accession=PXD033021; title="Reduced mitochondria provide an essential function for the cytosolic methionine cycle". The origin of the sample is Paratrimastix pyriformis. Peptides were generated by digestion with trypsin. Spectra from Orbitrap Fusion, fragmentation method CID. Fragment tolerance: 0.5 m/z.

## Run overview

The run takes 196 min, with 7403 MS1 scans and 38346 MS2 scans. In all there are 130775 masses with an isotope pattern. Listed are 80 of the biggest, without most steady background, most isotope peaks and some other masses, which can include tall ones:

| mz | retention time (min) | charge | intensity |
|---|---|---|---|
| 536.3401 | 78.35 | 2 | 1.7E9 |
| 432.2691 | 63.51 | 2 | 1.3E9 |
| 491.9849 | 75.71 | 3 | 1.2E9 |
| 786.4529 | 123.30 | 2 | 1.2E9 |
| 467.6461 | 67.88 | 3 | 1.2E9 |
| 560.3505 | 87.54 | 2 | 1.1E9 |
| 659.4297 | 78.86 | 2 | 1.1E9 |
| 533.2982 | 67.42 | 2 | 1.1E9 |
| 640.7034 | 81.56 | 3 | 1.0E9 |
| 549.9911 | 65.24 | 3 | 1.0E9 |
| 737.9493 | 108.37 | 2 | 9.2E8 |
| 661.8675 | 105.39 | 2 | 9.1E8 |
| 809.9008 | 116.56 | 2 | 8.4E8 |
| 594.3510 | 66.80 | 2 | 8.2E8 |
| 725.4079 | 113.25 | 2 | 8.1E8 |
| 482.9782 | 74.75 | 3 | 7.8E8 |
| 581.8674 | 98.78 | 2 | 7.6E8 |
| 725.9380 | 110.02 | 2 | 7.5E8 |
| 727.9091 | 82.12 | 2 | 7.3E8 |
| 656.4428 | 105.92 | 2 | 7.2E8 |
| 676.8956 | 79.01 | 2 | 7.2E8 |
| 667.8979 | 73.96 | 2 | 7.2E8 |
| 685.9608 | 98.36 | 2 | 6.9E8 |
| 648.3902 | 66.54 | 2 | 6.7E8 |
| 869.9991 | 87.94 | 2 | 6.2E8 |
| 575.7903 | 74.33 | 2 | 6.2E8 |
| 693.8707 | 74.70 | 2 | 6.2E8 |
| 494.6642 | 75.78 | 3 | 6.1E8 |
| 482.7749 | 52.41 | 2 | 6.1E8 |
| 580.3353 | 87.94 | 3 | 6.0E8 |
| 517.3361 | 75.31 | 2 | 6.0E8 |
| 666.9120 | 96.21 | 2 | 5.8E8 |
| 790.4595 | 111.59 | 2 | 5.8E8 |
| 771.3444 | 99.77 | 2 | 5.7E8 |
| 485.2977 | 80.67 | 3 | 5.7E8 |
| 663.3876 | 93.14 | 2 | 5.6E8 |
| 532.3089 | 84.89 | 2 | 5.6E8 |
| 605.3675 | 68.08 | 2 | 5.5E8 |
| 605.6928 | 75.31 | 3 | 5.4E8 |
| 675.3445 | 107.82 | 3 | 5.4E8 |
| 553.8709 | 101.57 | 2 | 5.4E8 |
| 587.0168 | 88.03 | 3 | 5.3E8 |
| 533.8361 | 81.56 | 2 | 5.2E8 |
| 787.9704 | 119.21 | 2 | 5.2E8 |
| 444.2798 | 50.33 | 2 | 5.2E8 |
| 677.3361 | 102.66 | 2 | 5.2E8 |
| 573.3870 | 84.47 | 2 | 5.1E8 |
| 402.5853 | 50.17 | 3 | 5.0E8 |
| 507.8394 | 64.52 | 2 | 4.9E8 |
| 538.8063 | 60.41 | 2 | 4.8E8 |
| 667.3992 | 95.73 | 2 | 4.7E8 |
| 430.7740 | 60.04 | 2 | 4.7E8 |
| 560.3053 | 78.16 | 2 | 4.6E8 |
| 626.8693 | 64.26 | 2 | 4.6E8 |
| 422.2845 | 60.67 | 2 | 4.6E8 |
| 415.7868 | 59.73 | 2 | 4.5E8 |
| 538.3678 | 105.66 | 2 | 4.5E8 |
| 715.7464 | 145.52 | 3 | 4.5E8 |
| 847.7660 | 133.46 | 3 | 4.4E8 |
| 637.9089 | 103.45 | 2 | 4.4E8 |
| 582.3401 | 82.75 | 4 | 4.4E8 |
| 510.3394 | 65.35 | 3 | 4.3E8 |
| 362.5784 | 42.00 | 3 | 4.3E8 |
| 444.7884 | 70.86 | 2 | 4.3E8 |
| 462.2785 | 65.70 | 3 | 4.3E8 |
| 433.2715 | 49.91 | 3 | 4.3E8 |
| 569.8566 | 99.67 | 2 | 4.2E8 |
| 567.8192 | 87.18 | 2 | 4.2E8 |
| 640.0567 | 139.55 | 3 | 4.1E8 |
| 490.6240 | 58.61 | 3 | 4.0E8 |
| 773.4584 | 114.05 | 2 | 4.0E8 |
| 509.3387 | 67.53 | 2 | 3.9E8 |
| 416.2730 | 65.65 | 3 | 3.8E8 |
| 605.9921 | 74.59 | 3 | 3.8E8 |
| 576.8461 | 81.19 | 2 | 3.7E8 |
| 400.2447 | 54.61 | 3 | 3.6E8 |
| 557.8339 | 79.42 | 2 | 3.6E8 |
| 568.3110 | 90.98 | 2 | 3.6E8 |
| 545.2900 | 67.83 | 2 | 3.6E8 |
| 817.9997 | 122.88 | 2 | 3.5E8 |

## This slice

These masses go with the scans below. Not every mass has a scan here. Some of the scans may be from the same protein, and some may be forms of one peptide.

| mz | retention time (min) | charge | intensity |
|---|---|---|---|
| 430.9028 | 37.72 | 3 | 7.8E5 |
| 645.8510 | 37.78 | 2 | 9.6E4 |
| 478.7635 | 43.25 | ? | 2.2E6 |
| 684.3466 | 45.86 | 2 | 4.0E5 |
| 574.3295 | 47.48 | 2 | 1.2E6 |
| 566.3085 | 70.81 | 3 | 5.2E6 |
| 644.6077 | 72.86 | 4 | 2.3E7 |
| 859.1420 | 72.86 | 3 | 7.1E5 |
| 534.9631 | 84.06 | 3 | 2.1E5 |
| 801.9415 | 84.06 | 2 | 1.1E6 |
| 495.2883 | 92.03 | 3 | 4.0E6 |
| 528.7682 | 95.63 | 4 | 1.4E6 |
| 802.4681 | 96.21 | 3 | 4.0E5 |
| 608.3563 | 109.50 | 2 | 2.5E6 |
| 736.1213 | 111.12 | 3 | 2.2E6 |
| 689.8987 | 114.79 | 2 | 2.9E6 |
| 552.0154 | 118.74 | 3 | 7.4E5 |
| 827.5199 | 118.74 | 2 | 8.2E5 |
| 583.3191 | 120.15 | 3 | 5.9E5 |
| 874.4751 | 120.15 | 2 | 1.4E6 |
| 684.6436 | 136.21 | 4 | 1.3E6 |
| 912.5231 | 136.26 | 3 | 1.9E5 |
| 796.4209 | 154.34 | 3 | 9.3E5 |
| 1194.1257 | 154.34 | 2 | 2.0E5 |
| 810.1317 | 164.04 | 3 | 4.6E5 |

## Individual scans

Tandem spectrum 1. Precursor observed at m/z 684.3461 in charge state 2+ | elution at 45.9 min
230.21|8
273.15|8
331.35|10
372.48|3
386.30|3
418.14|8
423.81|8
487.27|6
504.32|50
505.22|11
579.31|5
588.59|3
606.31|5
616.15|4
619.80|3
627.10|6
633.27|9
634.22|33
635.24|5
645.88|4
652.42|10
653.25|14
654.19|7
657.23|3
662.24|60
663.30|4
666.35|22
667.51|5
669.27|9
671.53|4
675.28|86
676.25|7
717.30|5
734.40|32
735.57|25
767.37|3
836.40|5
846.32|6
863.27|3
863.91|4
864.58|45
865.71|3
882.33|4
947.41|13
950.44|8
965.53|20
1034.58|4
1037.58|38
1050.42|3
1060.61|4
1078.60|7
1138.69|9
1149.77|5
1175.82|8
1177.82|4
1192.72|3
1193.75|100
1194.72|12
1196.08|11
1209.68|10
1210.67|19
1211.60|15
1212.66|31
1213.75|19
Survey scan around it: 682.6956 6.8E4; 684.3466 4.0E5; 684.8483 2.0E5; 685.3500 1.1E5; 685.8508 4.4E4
Top hit: [+229.1629]-TSSETETLDR
Confidence in the match: near certain, 99%
Could also be: nothing close
Fragment assignments:
  504.32 y4
  633.27 y5
  734.40 y6
  950.44 y8
  1037.58 y9
  331.35 b1
  418.14 b2
  634.22 b4
  864.58 b6
  965.53 b7
  1078.60 b8
  1193.75 b9
  273.15 y2-NH3
  386.30 y3-NH3
  947.41 b7-H2O
  1060.61 b8-H2O
  1175.82 b9-H2O
  606.31 a4
  675.28 parent-H2O++
  635.24 b4 isotope
  865.71 b6 isotope
  1194.72 b9 isotope

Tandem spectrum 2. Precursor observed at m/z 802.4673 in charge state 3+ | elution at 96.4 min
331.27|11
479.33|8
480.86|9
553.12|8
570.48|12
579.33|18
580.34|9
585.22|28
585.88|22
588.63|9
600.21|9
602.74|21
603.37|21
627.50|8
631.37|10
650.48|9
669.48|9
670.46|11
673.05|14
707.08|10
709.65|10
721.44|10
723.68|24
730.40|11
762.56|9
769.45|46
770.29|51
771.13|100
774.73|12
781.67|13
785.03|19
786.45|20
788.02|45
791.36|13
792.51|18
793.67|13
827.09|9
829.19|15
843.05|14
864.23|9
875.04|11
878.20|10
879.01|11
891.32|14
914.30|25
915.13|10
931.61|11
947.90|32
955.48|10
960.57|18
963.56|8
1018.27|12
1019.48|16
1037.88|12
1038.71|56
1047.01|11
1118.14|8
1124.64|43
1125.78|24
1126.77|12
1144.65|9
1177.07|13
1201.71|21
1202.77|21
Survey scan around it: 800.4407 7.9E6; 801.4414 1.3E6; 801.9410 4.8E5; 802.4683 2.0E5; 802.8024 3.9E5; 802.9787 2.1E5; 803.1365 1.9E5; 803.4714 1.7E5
Top hit: [+229.1629]-TPARPLPIEGPSPAAAAPLPPR
Confidence in the match: near certain, 99%
Could also be: nothing close
Fragment assignments:
  579.33 y5
  650.48 y6
  721.44 y7
  792.51 y8
  960.57 y10
  1144.65 y12
  1201.71 y13
  771.13 y16++
  331.27 b1
  631.37 b10++
  723.68 b12++
  843.05 b15++
  914.30 b17++
  1019.48 b19++
  580.34 y5 isotope

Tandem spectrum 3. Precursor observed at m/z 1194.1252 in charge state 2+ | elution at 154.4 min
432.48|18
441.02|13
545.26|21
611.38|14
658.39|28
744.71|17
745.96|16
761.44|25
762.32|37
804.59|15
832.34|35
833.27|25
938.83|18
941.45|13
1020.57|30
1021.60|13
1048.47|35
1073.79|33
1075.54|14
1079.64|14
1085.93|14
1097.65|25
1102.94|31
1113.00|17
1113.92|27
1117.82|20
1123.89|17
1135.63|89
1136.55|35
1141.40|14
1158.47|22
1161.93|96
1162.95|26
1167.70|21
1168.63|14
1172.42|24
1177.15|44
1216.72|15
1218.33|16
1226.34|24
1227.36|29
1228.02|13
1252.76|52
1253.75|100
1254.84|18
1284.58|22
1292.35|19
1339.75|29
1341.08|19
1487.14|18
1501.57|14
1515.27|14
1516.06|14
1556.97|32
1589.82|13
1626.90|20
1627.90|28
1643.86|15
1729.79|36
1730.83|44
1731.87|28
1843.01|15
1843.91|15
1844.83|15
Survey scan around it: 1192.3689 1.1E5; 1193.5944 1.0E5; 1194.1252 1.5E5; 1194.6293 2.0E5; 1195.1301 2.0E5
Top hit: [+229.1629]-TTLLSQFDGFSEAPFTLQR
Confidence in the match: near certain, 99%
Could also be: nothing close
Fragment assignments:
  761.44 y6
  832.34 y7
  1048.47 y9
  1252.76 y11
  1729.79 y15
  545.26 b3
  658.39 b4
  1020.57 b7
  1135.63 b8
  1339.75 b10
  1626.90 b13
  1021.60 b7 isotope
  1136.55 b8 isotope
  1730.83 y15 isotope

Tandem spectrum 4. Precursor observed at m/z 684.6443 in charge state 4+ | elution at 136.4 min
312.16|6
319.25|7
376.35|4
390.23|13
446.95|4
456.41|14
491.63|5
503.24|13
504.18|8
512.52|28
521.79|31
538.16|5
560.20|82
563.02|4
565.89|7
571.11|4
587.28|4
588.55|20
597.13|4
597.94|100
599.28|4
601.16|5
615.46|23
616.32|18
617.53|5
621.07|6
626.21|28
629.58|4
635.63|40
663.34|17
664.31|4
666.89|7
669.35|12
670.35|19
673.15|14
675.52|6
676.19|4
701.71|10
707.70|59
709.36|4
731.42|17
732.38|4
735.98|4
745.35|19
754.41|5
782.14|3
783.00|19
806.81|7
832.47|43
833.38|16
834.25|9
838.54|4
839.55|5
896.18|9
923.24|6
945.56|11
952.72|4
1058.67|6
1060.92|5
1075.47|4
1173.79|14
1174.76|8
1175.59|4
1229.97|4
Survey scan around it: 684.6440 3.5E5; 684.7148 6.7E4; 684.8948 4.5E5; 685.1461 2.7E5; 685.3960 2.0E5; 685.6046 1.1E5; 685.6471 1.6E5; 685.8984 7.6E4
Top hit: [+229.1629]-K[+229.1629]PPYEGVHPVDLITDILAGSR
Confidence in the match: near certain, 99%
Could also be: nothing close
Fragment assignments:
  319.25 y3
  390.23 y4
  503.24 y5
  731.42 y7
  832.47 y8
  945.56 y9
  1058.67 y10
  565.89 b6++
  615.46 b7++
  782.14 b10++
  521.79 b10+++
  839.55 b11++
  560.20 b11+++
  896.18 b12++
  952.72 b13++
  635.63 b13+++
  669.35 b14+++
  707.70 b15+++
  783.00 b17+++
  597.94 b12+++ or y17+++
  1173.79 b17++ or y11
  732.38 y7 isotope
  833.38 y8 isotope

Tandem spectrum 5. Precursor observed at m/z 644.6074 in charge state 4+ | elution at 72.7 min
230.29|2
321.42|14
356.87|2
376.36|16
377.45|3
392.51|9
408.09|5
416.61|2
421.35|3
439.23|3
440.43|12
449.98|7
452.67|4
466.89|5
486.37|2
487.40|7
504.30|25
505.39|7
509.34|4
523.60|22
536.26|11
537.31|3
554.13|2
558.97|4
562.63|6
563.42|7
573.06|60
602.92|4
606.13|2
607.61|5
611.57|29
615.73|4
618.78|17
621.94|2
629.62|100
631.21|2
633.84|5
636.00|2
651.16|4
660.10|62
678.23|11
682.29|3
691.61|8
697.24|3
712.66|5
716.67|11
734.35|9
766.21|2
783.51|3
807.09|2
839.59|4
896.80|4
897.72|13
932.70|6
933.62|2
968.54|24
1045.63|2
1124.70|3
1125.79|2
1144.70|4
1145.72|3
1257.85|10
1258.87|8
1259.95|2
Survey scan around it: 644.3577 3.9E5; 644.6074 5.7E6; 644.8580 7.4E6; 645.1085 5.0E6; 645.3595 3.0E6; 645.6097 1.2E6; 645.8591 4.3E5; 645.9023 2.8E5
Top hit: [+229.1629]-RPTSC[+57.0215]TLVLPPPEDAAHQK[+229.1629]
Confidence in the match: near certain, 99%
Could also be: nothing close
Fragment assignments:
  376.36 y1
  504.30 y2
  321.42 y3++
  712.66 y4
  356.87 y4++
  783.51 y5
  392.51 y5++
  449.98 y6++
  1124.70 y8
  611.57 y9++
  660.10 y10++
  440.43 y10+++
  716.67 y11++
  466.89 b6++
  1045.63 b7
  523.60 b7++
  1144.70 b8
  573.06 b8++
  1257.85 b9
  629.62 b9++
  678.23 b10++
  839.59 b13++
  734.35 b18+++
  486.37 y2-H2O
  487.40 y2-NH3
  377.45 y1 isotope
  505.39 y2 isotope
  1125.79 y8 isotope
  1145.72 b8 isotope
  1258.87 b9 isotope

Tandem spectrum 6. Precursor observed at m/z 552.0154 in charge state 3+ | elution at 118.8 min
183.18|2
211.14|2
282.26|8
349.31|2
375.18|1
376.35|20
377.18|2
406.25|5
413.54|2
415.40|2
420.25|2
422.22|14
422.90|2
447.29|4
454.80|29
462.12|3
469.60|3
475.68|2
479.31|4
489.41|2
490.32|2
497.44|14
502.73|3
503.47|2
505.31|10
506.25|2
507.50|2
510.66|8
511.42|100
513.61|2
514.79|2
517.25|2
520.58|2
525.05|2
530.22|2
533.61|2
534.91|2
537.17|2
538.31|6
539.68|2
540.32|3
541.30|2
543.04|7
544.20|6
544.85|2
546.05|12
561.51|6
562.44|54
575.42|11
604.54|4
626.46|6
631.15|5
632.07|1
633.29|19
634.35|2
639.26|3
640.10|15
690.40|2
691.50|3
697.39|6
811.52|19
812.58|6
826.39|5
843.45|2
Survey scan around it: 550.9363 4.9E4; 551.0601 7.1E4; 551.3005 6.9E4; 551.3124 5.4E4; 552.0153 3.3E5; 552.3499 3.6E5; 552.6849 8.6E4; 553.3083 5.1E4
Top hit: [+229.1629]-IAVIANPLAGEK[+229.1629]
Confidence in the match: near certain, 99%
Could also be: nothing close
Fragment assignments:
  376.35 y1
  505.31 y2
  562.44 y3
  633.29 y4
  422.22 y6++
  479.31 y7++
  626.46 b4
  697.39 b5
  811.52 b6
  406.25 b6++
  454.80 b7++
  511.42 b8++
  575.42 b10++
  640.10 b11++
  546.05 parent-H2O+++
  377.18 y1 isotope
  506.25 y2 isotope
  634.35 y4 isotope
  812.58 b6 isotope

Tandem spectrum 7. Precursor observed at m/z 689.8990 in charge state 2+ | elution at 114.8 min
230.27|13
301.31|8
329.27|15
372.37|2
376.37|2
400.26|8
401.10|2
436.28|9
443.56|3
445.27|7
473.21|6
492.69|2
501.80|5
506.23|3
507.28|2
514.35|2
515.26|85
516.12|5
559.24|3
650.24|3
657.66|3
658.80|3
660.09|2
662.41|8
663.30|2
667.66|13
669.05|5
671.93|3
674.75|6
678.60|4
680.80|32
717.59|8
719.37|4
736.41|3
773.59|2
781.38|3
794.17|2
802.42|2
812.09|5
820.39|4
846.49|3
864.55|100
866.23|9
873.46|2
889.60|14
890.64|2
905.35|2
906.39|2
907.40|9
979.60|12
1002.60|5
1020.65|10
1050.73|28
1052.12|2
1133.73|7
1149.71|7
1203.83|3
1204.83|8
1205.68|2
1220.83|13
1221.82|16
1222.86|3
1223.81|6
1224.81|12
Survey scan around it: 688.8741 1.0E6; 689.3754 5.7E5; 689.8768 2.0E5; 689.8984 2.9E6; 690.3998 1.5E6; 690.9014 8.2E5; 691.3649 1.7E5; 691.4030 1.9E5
Top hit: [+229.1629]-VADFGTSLLAR
Confidence in the match: near certain, 99%
Could also be: nothing close
Fragment assignments:
  717.59 y7
  864.55 y8
  979.60 y9
  1050.73 y10
  329.27 b1
  400.26 b2
  515.26 b3
  662.41 b4
  719.37 b5
  820.39 b6
  907.40 b7
  1020.65 b8
  1133.73 b9
  1204.83 b10
  846.49 y8-H2O
  802.42 b6-H2O
  889.60 b7-H2O
  1002.60 b8-H2O
  301.31 a1
  372.37 a2
  680.80 parent-H2O++
  401.10 b2 isotope
  516.12 b3 isotope
  663.30 b4 isotope
  890.64 b7-H2O isotope
  1205.68 b10 isotope

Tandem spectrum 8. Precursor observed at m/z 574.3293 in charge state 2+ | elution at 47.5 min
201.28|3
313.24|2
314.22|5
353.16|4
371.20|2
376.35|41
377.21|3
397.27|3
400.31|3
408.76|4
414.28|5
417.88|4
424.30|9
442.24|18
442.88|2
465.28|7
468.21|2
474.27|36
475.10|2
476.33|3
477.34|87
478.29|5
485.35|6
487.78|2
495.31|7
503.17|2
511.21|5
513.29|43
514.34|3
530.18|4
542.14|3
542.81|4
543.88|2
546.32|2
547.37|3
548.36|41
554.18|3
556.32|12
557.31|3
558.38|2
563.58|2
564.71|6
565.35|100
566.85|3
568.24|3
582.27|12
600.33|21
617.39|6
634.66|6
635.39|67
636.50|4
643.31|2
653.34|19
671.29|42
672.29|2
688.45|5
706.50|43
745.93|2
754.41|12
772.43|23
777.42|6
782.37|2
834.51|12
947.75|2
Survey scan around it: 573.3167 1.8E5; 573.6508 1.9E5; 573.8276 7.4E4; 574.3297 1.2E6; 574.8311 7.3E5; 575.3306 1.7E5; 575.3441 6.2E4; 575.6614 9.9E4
Top hit: AELGAASATK[+229.1629]
Confidence in the match: near certain, 99%
Could also be: nothing close
Fragment assignments:
  376.35 y1
  477.34 y2
  548.36 y3
  635.39 y4
  706.50 y5
  777.42 y6
  834.51 y7
  474.27 y8++
  314.22 b3
  371.20 b4
  442.24 b5
  513.29 b6
  600.33 b7
  671.29 b8
  772.43 b9
  617.39 y4-H2O
  688.45 y5-H2O
  353.16 b4-H2O
  424.30 b5-H2O
  495.31 b6-H2O
  582.27 b7-H2O
  653.34 b8-H2O
  754.41 b9-H2O
  414.28 a5
  643.31 a8
  565.35 parent-H2O++
  377.21 y1 isotope
  478.29 y2 isotope
  514.34 b6 isotope
  636.50 y4 isotope
  672.29 b8 isotope

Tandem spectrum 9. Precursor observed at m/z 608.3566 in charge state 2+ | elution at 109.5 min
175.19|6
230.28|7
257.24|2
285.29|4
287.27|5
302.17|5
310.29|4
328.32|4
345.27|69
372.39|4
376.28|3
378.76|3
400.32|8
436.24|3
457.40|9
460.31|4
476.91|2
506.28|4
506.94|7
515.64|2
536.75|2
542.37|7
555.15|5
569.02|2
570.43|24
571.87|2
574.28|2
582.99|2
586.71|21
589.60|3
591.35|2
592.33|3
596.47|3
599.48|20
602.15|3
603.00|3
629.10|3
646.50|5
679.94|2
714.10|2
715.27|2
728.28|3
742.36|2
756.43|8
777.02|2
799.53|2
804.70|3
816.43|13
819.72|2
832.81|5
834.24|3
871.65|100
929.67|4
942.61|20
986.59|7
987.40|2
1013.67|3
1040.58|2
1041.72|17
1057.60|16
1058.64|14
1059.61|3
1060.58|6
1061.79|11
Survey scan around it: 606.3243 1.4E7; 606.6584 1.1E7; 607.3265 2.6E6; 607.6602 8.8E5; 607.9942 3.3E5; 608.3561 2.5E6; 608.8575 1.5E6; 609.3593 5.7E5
Top hit: [+229.1629]-GIGLWDAVR
Confidence in the match: near certain, 99%
Could also be: nothing close
Fragment assignments:
  175.19 y1
  345.27 y3
  460.31 y4
  646.50 y5
  816.43 y7
  929.67 y8
  287.27 b1
  400.32 b2
  457.40 b3
  570.43 b4
  871.65 b6
  942.61 b7
  1041.72 b8
  257.24 y2-NH3
  328.32 y3-NH3
  799.53 y7-NH3
  372.39 a2
  1013.67 a8
  599.48 parent-H2O++

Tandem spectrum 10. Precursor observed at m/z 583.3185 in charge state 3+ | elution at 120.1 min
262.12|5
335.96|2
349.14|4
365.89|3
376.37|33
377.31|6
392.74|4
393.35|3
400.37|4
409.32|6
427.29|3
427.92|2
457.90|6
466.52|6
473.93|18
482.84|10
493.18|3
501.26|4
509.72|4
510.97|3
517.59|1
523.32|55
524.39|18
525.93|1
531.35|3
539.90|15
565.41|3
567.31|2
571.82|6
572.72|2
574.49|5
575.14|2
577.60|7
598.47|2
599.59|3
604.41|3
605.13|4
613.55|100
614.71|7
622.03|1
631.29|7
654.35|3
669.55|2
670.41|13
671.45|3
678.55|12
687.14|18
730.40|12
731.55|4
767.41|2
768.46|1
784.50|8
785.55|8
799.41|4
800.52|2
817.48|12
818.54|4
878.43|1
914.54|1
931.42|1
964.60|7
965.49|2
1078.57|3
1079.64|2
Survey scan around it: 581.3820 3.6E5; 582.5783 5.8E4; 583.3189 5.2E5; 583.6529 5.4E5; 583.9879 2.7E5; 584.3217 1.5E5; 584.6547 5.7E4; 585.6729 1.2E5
Top hit: [+229.1629]-AESNVSFNFFK[+229.1629]
Confidence in the match: near certain, 99%
Could also be: nothing close
Fragment assignments:
  376.37 y1
  523.32 y2
  670.41 y3
  784.50 y4
  392.74 y4++
  466.52 y5++
  509.72 y6++
  631.29 b4
  730.40 b5
  365.89 b5++
  817.48 b6
  409.32 b6++
  964.60 b7
  482.84 b7++
  1078.57 b8
  539.90 b8++
  613.55 b9++
  687.14 b10++
  799.41 b6-H2O
  473.93 b7-H2O++
  377.31 y1 isotope
  524.39 y2 isotope
  671.45 y3 isotope
  731.55 b5 isotope
  800.52 b6-H2O isotope
  818.54 b6 isotope
  965.49 b7 isotope
  1079.64 b8 isotope

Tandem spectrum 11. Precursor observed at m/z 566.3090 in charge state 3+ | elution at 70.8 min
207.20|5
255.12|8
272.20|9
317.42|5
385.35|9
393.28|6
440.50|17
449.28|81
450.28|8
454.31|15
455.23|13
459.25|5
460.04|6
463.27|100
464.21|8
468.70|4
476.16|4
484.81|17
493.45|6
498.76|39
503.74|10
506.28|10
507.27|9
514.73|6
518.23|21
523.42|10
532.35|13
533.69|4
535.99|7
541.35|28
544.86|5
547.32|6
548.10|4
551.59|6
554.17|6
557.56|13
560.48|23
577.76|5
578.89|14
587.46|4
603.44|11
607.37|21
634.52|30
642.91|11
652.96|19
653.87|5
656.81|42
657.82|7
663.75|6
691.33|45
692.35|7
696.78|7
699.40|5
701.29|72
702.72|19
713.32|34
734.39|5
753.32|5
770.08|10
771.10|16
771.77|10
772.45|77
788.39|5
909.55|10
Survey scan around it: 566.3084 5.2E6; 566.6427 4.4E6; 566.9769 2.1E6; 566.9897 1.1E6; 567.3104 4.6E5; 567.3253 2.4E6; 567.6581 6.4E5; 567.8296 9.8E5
Top hit: [+229.1629]-YIQGPHAC[+57.0215]GVIPR
Confidence in the match: near certain, 99%
Could also be: nothing close
Fragment assignments:
  272.20 y2
  385.35 y3
  541.35 y5
  701.29 y6
  772.45 y7
  909.55 y8
  503.74 y9++
  532.35 y10++
  652.96 y12++
  393.28 b1
  506.28 b2
  634.52 b3
  691.33 b4
  788.39 b5
  463.27 b6++
  498.76 b7++
  578.89 b8++
  607.37 b9++
  656.81 b10++
  713.32 b11++
  255.12 y2-NH3
  454.31 b6-H2O++
  523.42 y5-H2O or y10-H2O++
  560.48 parent-H2O+++
  692.35 b4 isotope

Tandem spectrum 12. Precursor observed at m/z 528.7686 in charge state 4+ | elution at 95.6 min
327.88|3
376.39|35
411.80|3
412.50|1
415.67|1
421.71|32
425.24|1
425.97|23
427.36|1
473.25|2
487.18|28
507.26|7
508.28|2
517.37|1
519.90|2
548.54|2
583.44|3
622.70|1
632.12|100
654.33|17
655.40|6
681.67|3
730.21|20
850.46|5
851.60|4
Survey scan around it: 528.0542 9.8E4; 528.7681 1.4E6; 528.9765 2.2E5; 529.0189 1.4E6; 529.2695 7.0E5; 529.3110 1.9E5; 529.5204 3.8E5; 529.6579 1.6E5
Top hit: not identified

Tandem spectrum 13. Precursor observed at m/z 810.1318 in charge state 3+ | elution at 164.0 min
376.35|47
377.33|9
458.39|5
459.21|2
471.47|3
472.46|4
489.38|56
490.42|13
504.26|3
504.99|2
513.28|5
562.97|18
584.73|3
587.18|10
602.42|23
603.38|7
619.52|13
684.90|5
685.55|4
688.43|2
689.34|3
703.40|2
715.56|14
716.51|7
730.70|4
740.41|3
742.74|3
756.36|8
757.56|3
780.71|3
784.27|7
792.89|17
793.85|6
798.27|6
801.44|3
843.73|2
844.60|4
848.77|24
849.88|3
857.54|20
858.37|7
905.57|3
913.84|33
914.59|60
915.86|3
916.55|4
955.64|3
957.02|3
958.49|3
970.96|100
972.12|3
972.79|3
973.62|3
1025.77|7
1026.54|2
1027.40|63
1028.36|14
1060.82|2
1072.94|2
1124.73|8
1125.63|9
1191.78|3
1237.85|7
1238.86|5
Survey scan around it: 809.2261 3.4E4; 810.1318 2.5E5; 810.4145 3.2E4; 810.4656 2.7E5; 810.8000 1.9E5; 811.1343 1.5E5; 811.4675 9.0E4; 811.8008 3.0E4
Top hit: [+229.1629]-DLPSNPTAVIMDTEILIK[+229.1629]
Confidence in the match: near certain, 99%
Could also be: nothing close
Fragment assignments:
  376.35 y1
  489.38 y2
  602.42 y3
  715.56 y4
  844.60 y5
  1060.82 y7
  1191.78 y8
  458.39 b2
  756.36 b5
  1025.77 b8
  1124.73 b9
  562.97 b9++
  1237.85 b10
  619.52 b10++
  792.89 b13++
  857.54 b14++
  913.84 b15++
  970.96 b16++
  1027.40 b17++
  848.77 b14-H2O++
  377.33 y1 isotope
  490.42 y2 isotope
  603.38 y3 isotope
  716.51 y4 isotope
  1238.86 b10 isotope

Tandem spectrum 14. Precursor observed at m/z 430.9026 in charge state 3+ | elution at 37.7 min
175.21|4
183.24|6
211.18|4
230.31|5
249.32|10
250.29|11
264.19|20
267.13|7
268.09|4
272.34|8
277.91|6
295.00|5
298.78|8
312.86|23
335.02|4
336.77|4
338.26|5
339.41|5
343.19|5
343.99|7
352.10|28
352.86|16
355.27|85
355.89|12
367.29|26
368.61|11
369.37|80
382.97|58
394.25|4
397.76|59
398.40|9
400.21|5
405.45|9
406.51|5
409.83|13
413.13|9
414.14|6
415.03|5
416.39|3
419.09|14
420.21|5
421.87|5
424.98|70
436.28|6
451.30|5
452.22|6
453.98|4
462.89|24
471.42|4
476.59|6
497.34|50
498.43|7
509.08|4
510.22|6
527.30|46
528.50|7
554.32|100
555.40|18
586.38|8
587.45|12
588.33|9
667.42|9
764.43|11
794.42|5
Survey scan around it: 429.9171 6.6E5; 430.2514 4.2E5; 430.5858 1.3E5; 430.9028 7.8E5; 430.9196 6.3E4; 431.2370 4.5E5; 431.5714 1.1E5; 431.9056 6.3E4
Top hit: [+229.1629]-HC[+57.0215]PLGPQPR
Confidence in the match: near certain, 99%
Could also be: nothing close
Fragment assignments:
  175.21 y1
  272.34 y2
  400.21 y3
  497.34 y4
  249.32 y4++
  554.32 y5
  667.42 y6
  764.43 y7
  382.97 y7++
  462.89 y8++
  367.29 b1
  527.30 b2
  264.19 b2++
  312.86 b3++
  369.37 b4++
  794.42 b5
  397.76 b5++
  424.98 parent-H2O+++
  498.43 y4 isotope
  555.40 y5 isotope

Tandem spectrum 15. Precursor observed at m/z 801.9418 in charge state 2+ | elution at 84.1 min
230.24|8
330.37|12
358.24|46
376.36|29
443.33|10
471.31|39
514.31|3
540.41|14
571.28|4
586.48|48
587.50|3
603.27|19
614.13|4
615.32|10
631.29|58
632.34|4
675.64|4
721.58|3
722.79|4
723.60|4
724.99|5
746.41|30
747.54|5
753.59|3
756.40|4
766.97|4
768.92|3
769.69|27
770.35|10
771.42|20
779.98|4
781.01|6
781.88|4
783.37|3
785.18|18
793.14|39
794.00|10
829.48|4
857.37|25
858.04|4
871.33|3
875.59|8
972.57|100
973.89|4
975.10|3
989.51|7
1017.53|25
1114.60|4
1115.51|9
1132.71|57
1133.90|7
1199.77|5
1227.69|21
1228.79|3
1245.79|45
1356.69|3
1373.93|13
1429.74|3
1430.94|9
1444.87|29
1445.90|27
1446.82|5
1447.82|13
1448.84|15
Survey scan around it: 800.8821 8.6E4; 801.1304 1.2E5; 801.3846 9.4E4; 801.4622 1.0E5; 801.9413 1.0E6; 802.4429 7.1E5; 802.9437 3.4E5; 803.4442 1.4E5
Top hit: [+229.1629]-QIC[+57.0215]PEC[+57.0215]PLK[+229.1629]
Confidence in the match: near certain, 99%
Could also be: nothing close
Fragment assignments:
  376.36 y1
  586.48 y3
  746.41 y4
  875.59 y5
  972.57 y6
  1132.71 y7
  1245.79 y8
  358.24 b1
  471.31 b2
  631.29 b3
  857.37 b5
  1017.53 b6
  1227.69 b8
  1115.51 y7-NH3
  330.37 a1
  443.33 a2
  603.27 a3
  829.48 a5
  989.51 a6
  793.14 parent-H2O++
  587.50 y3 isotope
  632.34 b3 isotope
  747.54 y4 isotope
  1133.90 y7 isotope
  1228.79 b8 isotope

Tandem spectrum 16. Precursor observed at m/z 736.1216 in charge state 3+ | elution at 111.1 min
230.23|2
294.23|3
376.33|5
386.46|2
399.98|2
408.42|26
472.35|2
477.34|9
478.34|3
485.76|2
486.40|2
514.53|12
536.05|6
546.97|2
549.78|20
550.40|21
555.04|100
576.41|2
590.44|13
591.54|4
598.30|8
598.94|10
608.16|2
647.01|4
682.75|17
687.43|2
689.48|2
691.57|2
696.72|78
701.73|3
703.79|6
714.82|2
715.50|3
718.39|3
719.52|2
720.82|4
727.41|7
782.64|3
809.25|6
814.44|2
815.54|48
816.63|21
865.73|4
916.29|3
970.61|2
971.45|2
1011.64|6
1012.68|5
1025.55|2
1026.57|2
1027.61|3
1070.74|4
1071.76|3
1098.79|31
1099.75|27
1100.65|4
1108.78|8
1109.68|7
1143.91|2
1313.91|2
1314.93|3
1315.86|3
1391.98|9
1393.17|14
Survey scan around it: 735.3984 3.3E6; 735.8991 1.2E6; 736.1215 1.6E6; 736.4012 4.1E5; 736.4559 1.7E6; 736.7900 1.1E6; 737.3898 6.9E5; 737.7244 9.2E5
Top hit: [+229.1629]-RPAFIGVGAPPVPQLTK[+229.1629]
Confidence in the match: near certain, 99%
Could also be: nothing close
Fragment assignments:
  376.33 y1
  477.34 y2
  590.44 y3
  718.39 y4
  815.54 y5
  1011.64 y7
  1108.78 y8
  555.04 y8++
  814.44 b5
  970.61 b7
  1027.61 b8
  514.53 b8++
  1098.79 b9
  549.78 b9++
  647.01 b11++
  1391.98 b12
  696.72 b12++
  809.25 b14++
  865.73 b15++
  916.29 b16++
  478.34 y2 isotope
  591.54 y3 isotope
  816.63 y5 isotope
  1012.68 y7 isotope
  1099.75 b9 isotope
  1109.68 y8 isotope

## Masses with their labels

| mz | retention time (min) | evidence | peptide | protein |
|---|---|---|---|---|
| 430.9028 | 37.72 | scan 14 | [+229.1629]-HC[+57.0215]PLGPQPR | FMP27/BLTP2/Hobbit GFWDK motif-containing RBG unit domain-containing protein (A0ABQ8UFG2) |
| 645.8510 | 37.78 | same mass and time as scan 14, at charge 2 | [+229.1629]-HC[+57.0215]PLGPQPR | FMP27/BLTP2/Hobbit GFWDK motif-containing RBG unit domain-containing protein (A0ABQ8UFG2) |
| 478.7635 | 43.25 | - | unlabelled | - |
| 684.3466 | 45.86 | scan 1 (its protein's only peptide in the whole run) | [+229.1629]-TSSETETLDR | Uncharacterized protein (A0ABQ8UTB9) (rests on one peptide) |
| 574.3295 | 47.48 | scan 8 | AELGAASATK[+229.1629] | H/ACA ribonucleoprotein complex subunit 2 (A0ABQ8UZV7) |
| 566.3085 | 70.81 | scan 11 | [+229.1629]-YIQGPHAC[+57.0215]GVIPR | Glycerol dehydrogenase (A0ABQ8UFL2) |
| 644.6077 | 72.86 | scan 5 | [+229.1629]-RPTSC[+57.0215]TLVLPPPEDAAHQK[+229.1629] | H/ACA ribonucleoprotein complex subunit 2 (A0ABQ8UZV7) |
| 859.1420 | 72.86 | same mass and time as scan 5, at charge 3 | [+229.1629]-RPTSC[+57.0215]TLVLPPPEDAAHQK[+229.1629] | H/ACA ribonucleoprotein complex subunit 2 (A0ABQ8UZV7) |
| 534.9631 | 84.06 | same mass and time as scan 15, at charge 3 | [+229.1629]-QIC[+57.0215]PEC[+57.0215]PLK[+229.1629] | FMP27/BLTP2/Hobbit GFWDK motif-containing RBG unit domain-containing protein (A0ABQ8UFG2) |
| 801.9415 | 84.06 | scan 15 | [+229.1629]-QIC[+57.0215]PEC[+57.0215]PLK[+229.1629] | FMP27/BLTP2/Hobbit GFWDK motif-containing RBG unit domain-containing protein (A0ABQ8UFG2) |
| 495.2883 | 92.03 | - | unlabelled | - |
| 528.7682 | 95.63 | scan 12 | unlabelled | - |
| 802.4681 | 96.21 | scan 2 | [+229.1629]-TPARPLPIEGPSPAAAAPLPPR | FMP27/BLTP2/Hobbit GFWDK motif-containing RBG unit domain-containing protein (A0ABQ8UFG2) |
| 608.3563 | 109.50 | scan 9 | [+229.1629]-GIGLWDAVR | FMP27/BLTP2/Hobbit GFWDK motif-containing RBG unit domain-containing protein (A0ABQ8UFG2) |
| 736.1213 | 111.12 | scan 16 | [+229.1629]-RPAFIGVGAPPVPQLTK[+229.1629] | FMP27/BLTP2/Hobbit GFWDK motif-containing RBG unit domain-containing protein (A0ABQ8UFG2) |
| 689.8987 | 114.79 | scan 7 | [+229.1629]-VADFGTSLLAR | Mitogen-activated protein kinase (A0ABQ8UPU1) |
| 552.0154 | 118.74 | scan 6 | [+229.1629]-IAVIANPLAGEK[+229.1629] | H/ACA ribonucleoprotein complex subunit 2 (A0ABQ8UZV7) |
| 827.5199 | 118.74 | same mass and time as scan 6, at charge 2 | [+229.1629]-IAVIANPLAGEK[+229.1629] | H/ACA ribonucleoprotein complex subunit 2 (A0ABQ8UZV7) |
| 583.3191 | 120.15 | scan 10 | [+229.1629]-AESNVSFNFFK[+229.1629] | FMP27/BLTP2/Hobbit GFWDK motif-containing RBG unit domain-containing protein (A0ABQ8UFG2) |
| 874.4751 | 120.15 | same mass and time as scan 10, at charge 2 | [+229.1629]-AESNVSFNFFK[+229.1629] | FMP27/BLTP2/Hobbit GFWDK motif-containing RBG unit domain-containing protein (A0ABQ8UFG2) |
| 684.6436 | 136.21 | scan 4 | [+229.1629]-K[+229.1629]PPYEGVHPVDLITDILAGSR | Mitogen-activated protein kinase (A0ABQ8UPU1) |
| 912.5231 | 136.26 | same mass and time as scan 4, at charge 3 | [+229.1629]-K[+229.1629]PPYEGVHPVDLITDILAGSR | Mitogen-activated protein kinase (A0ABQ8UPU1) |
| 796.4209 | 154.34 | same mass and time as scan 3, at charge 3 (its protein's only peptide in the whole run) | [+229.1629]-TTLLSQFDGFSEAPFTLQR | Serine/threonine-protein phosphatase 4 regulatory subunit 2 (A0ABQ8UD30) (rests on one peptide) |
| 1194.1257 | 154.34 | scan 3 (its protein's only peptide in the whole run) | [+229.1629]-TTLLSQFDGFSEAPFTLQR | Serine/threonine-protein phosphatase 4 regulatory subunit 2 (A0ABQ8UD30) (rests on one peptide) |
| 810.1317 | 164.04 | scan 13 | [+229.1629]-DLPSNPTAVIMDTEILIK[+229.1629] | Glycerol dehydrogenase (A0ABQ8UFL2) |

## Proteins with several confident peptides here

- Scans 2, 9, 10, 14, 15 and 16: 6 peptides of FMP27/BLTP2/Hobbit GFWDK motif-containing RBG unit domain-containing protein (PAPYR_8080, A0ABQ8UFG2). These scans cover residues 302-310, 1623-1631, 1911-1927, 2122-2143, 2535-2543 and 2952-2962 of its 3134 residues.
- Scans 4 and 7: 2 peptides of Mitogen-activated protein kinase (PAPYR_5481, A0ABQ8UPU1). These scans cover residues 81-91 and 215-235 of its 342 residues.
- Scans 5, 6 and 8: 3 peptides of H/ACA ribonucleoprotein complex subunit 2 (PAPYR_959, A0ABQ8UZV7). These scans cover residues 4-15 and 85-113 of its 132 residues.
- Scans 11 and 13: 2 peptides of Glycerol dehydrogenase (PAPYR_6299, A0ABQ8UFL2). These scans cover residues 17-29 and 149-166 of its 374 residues.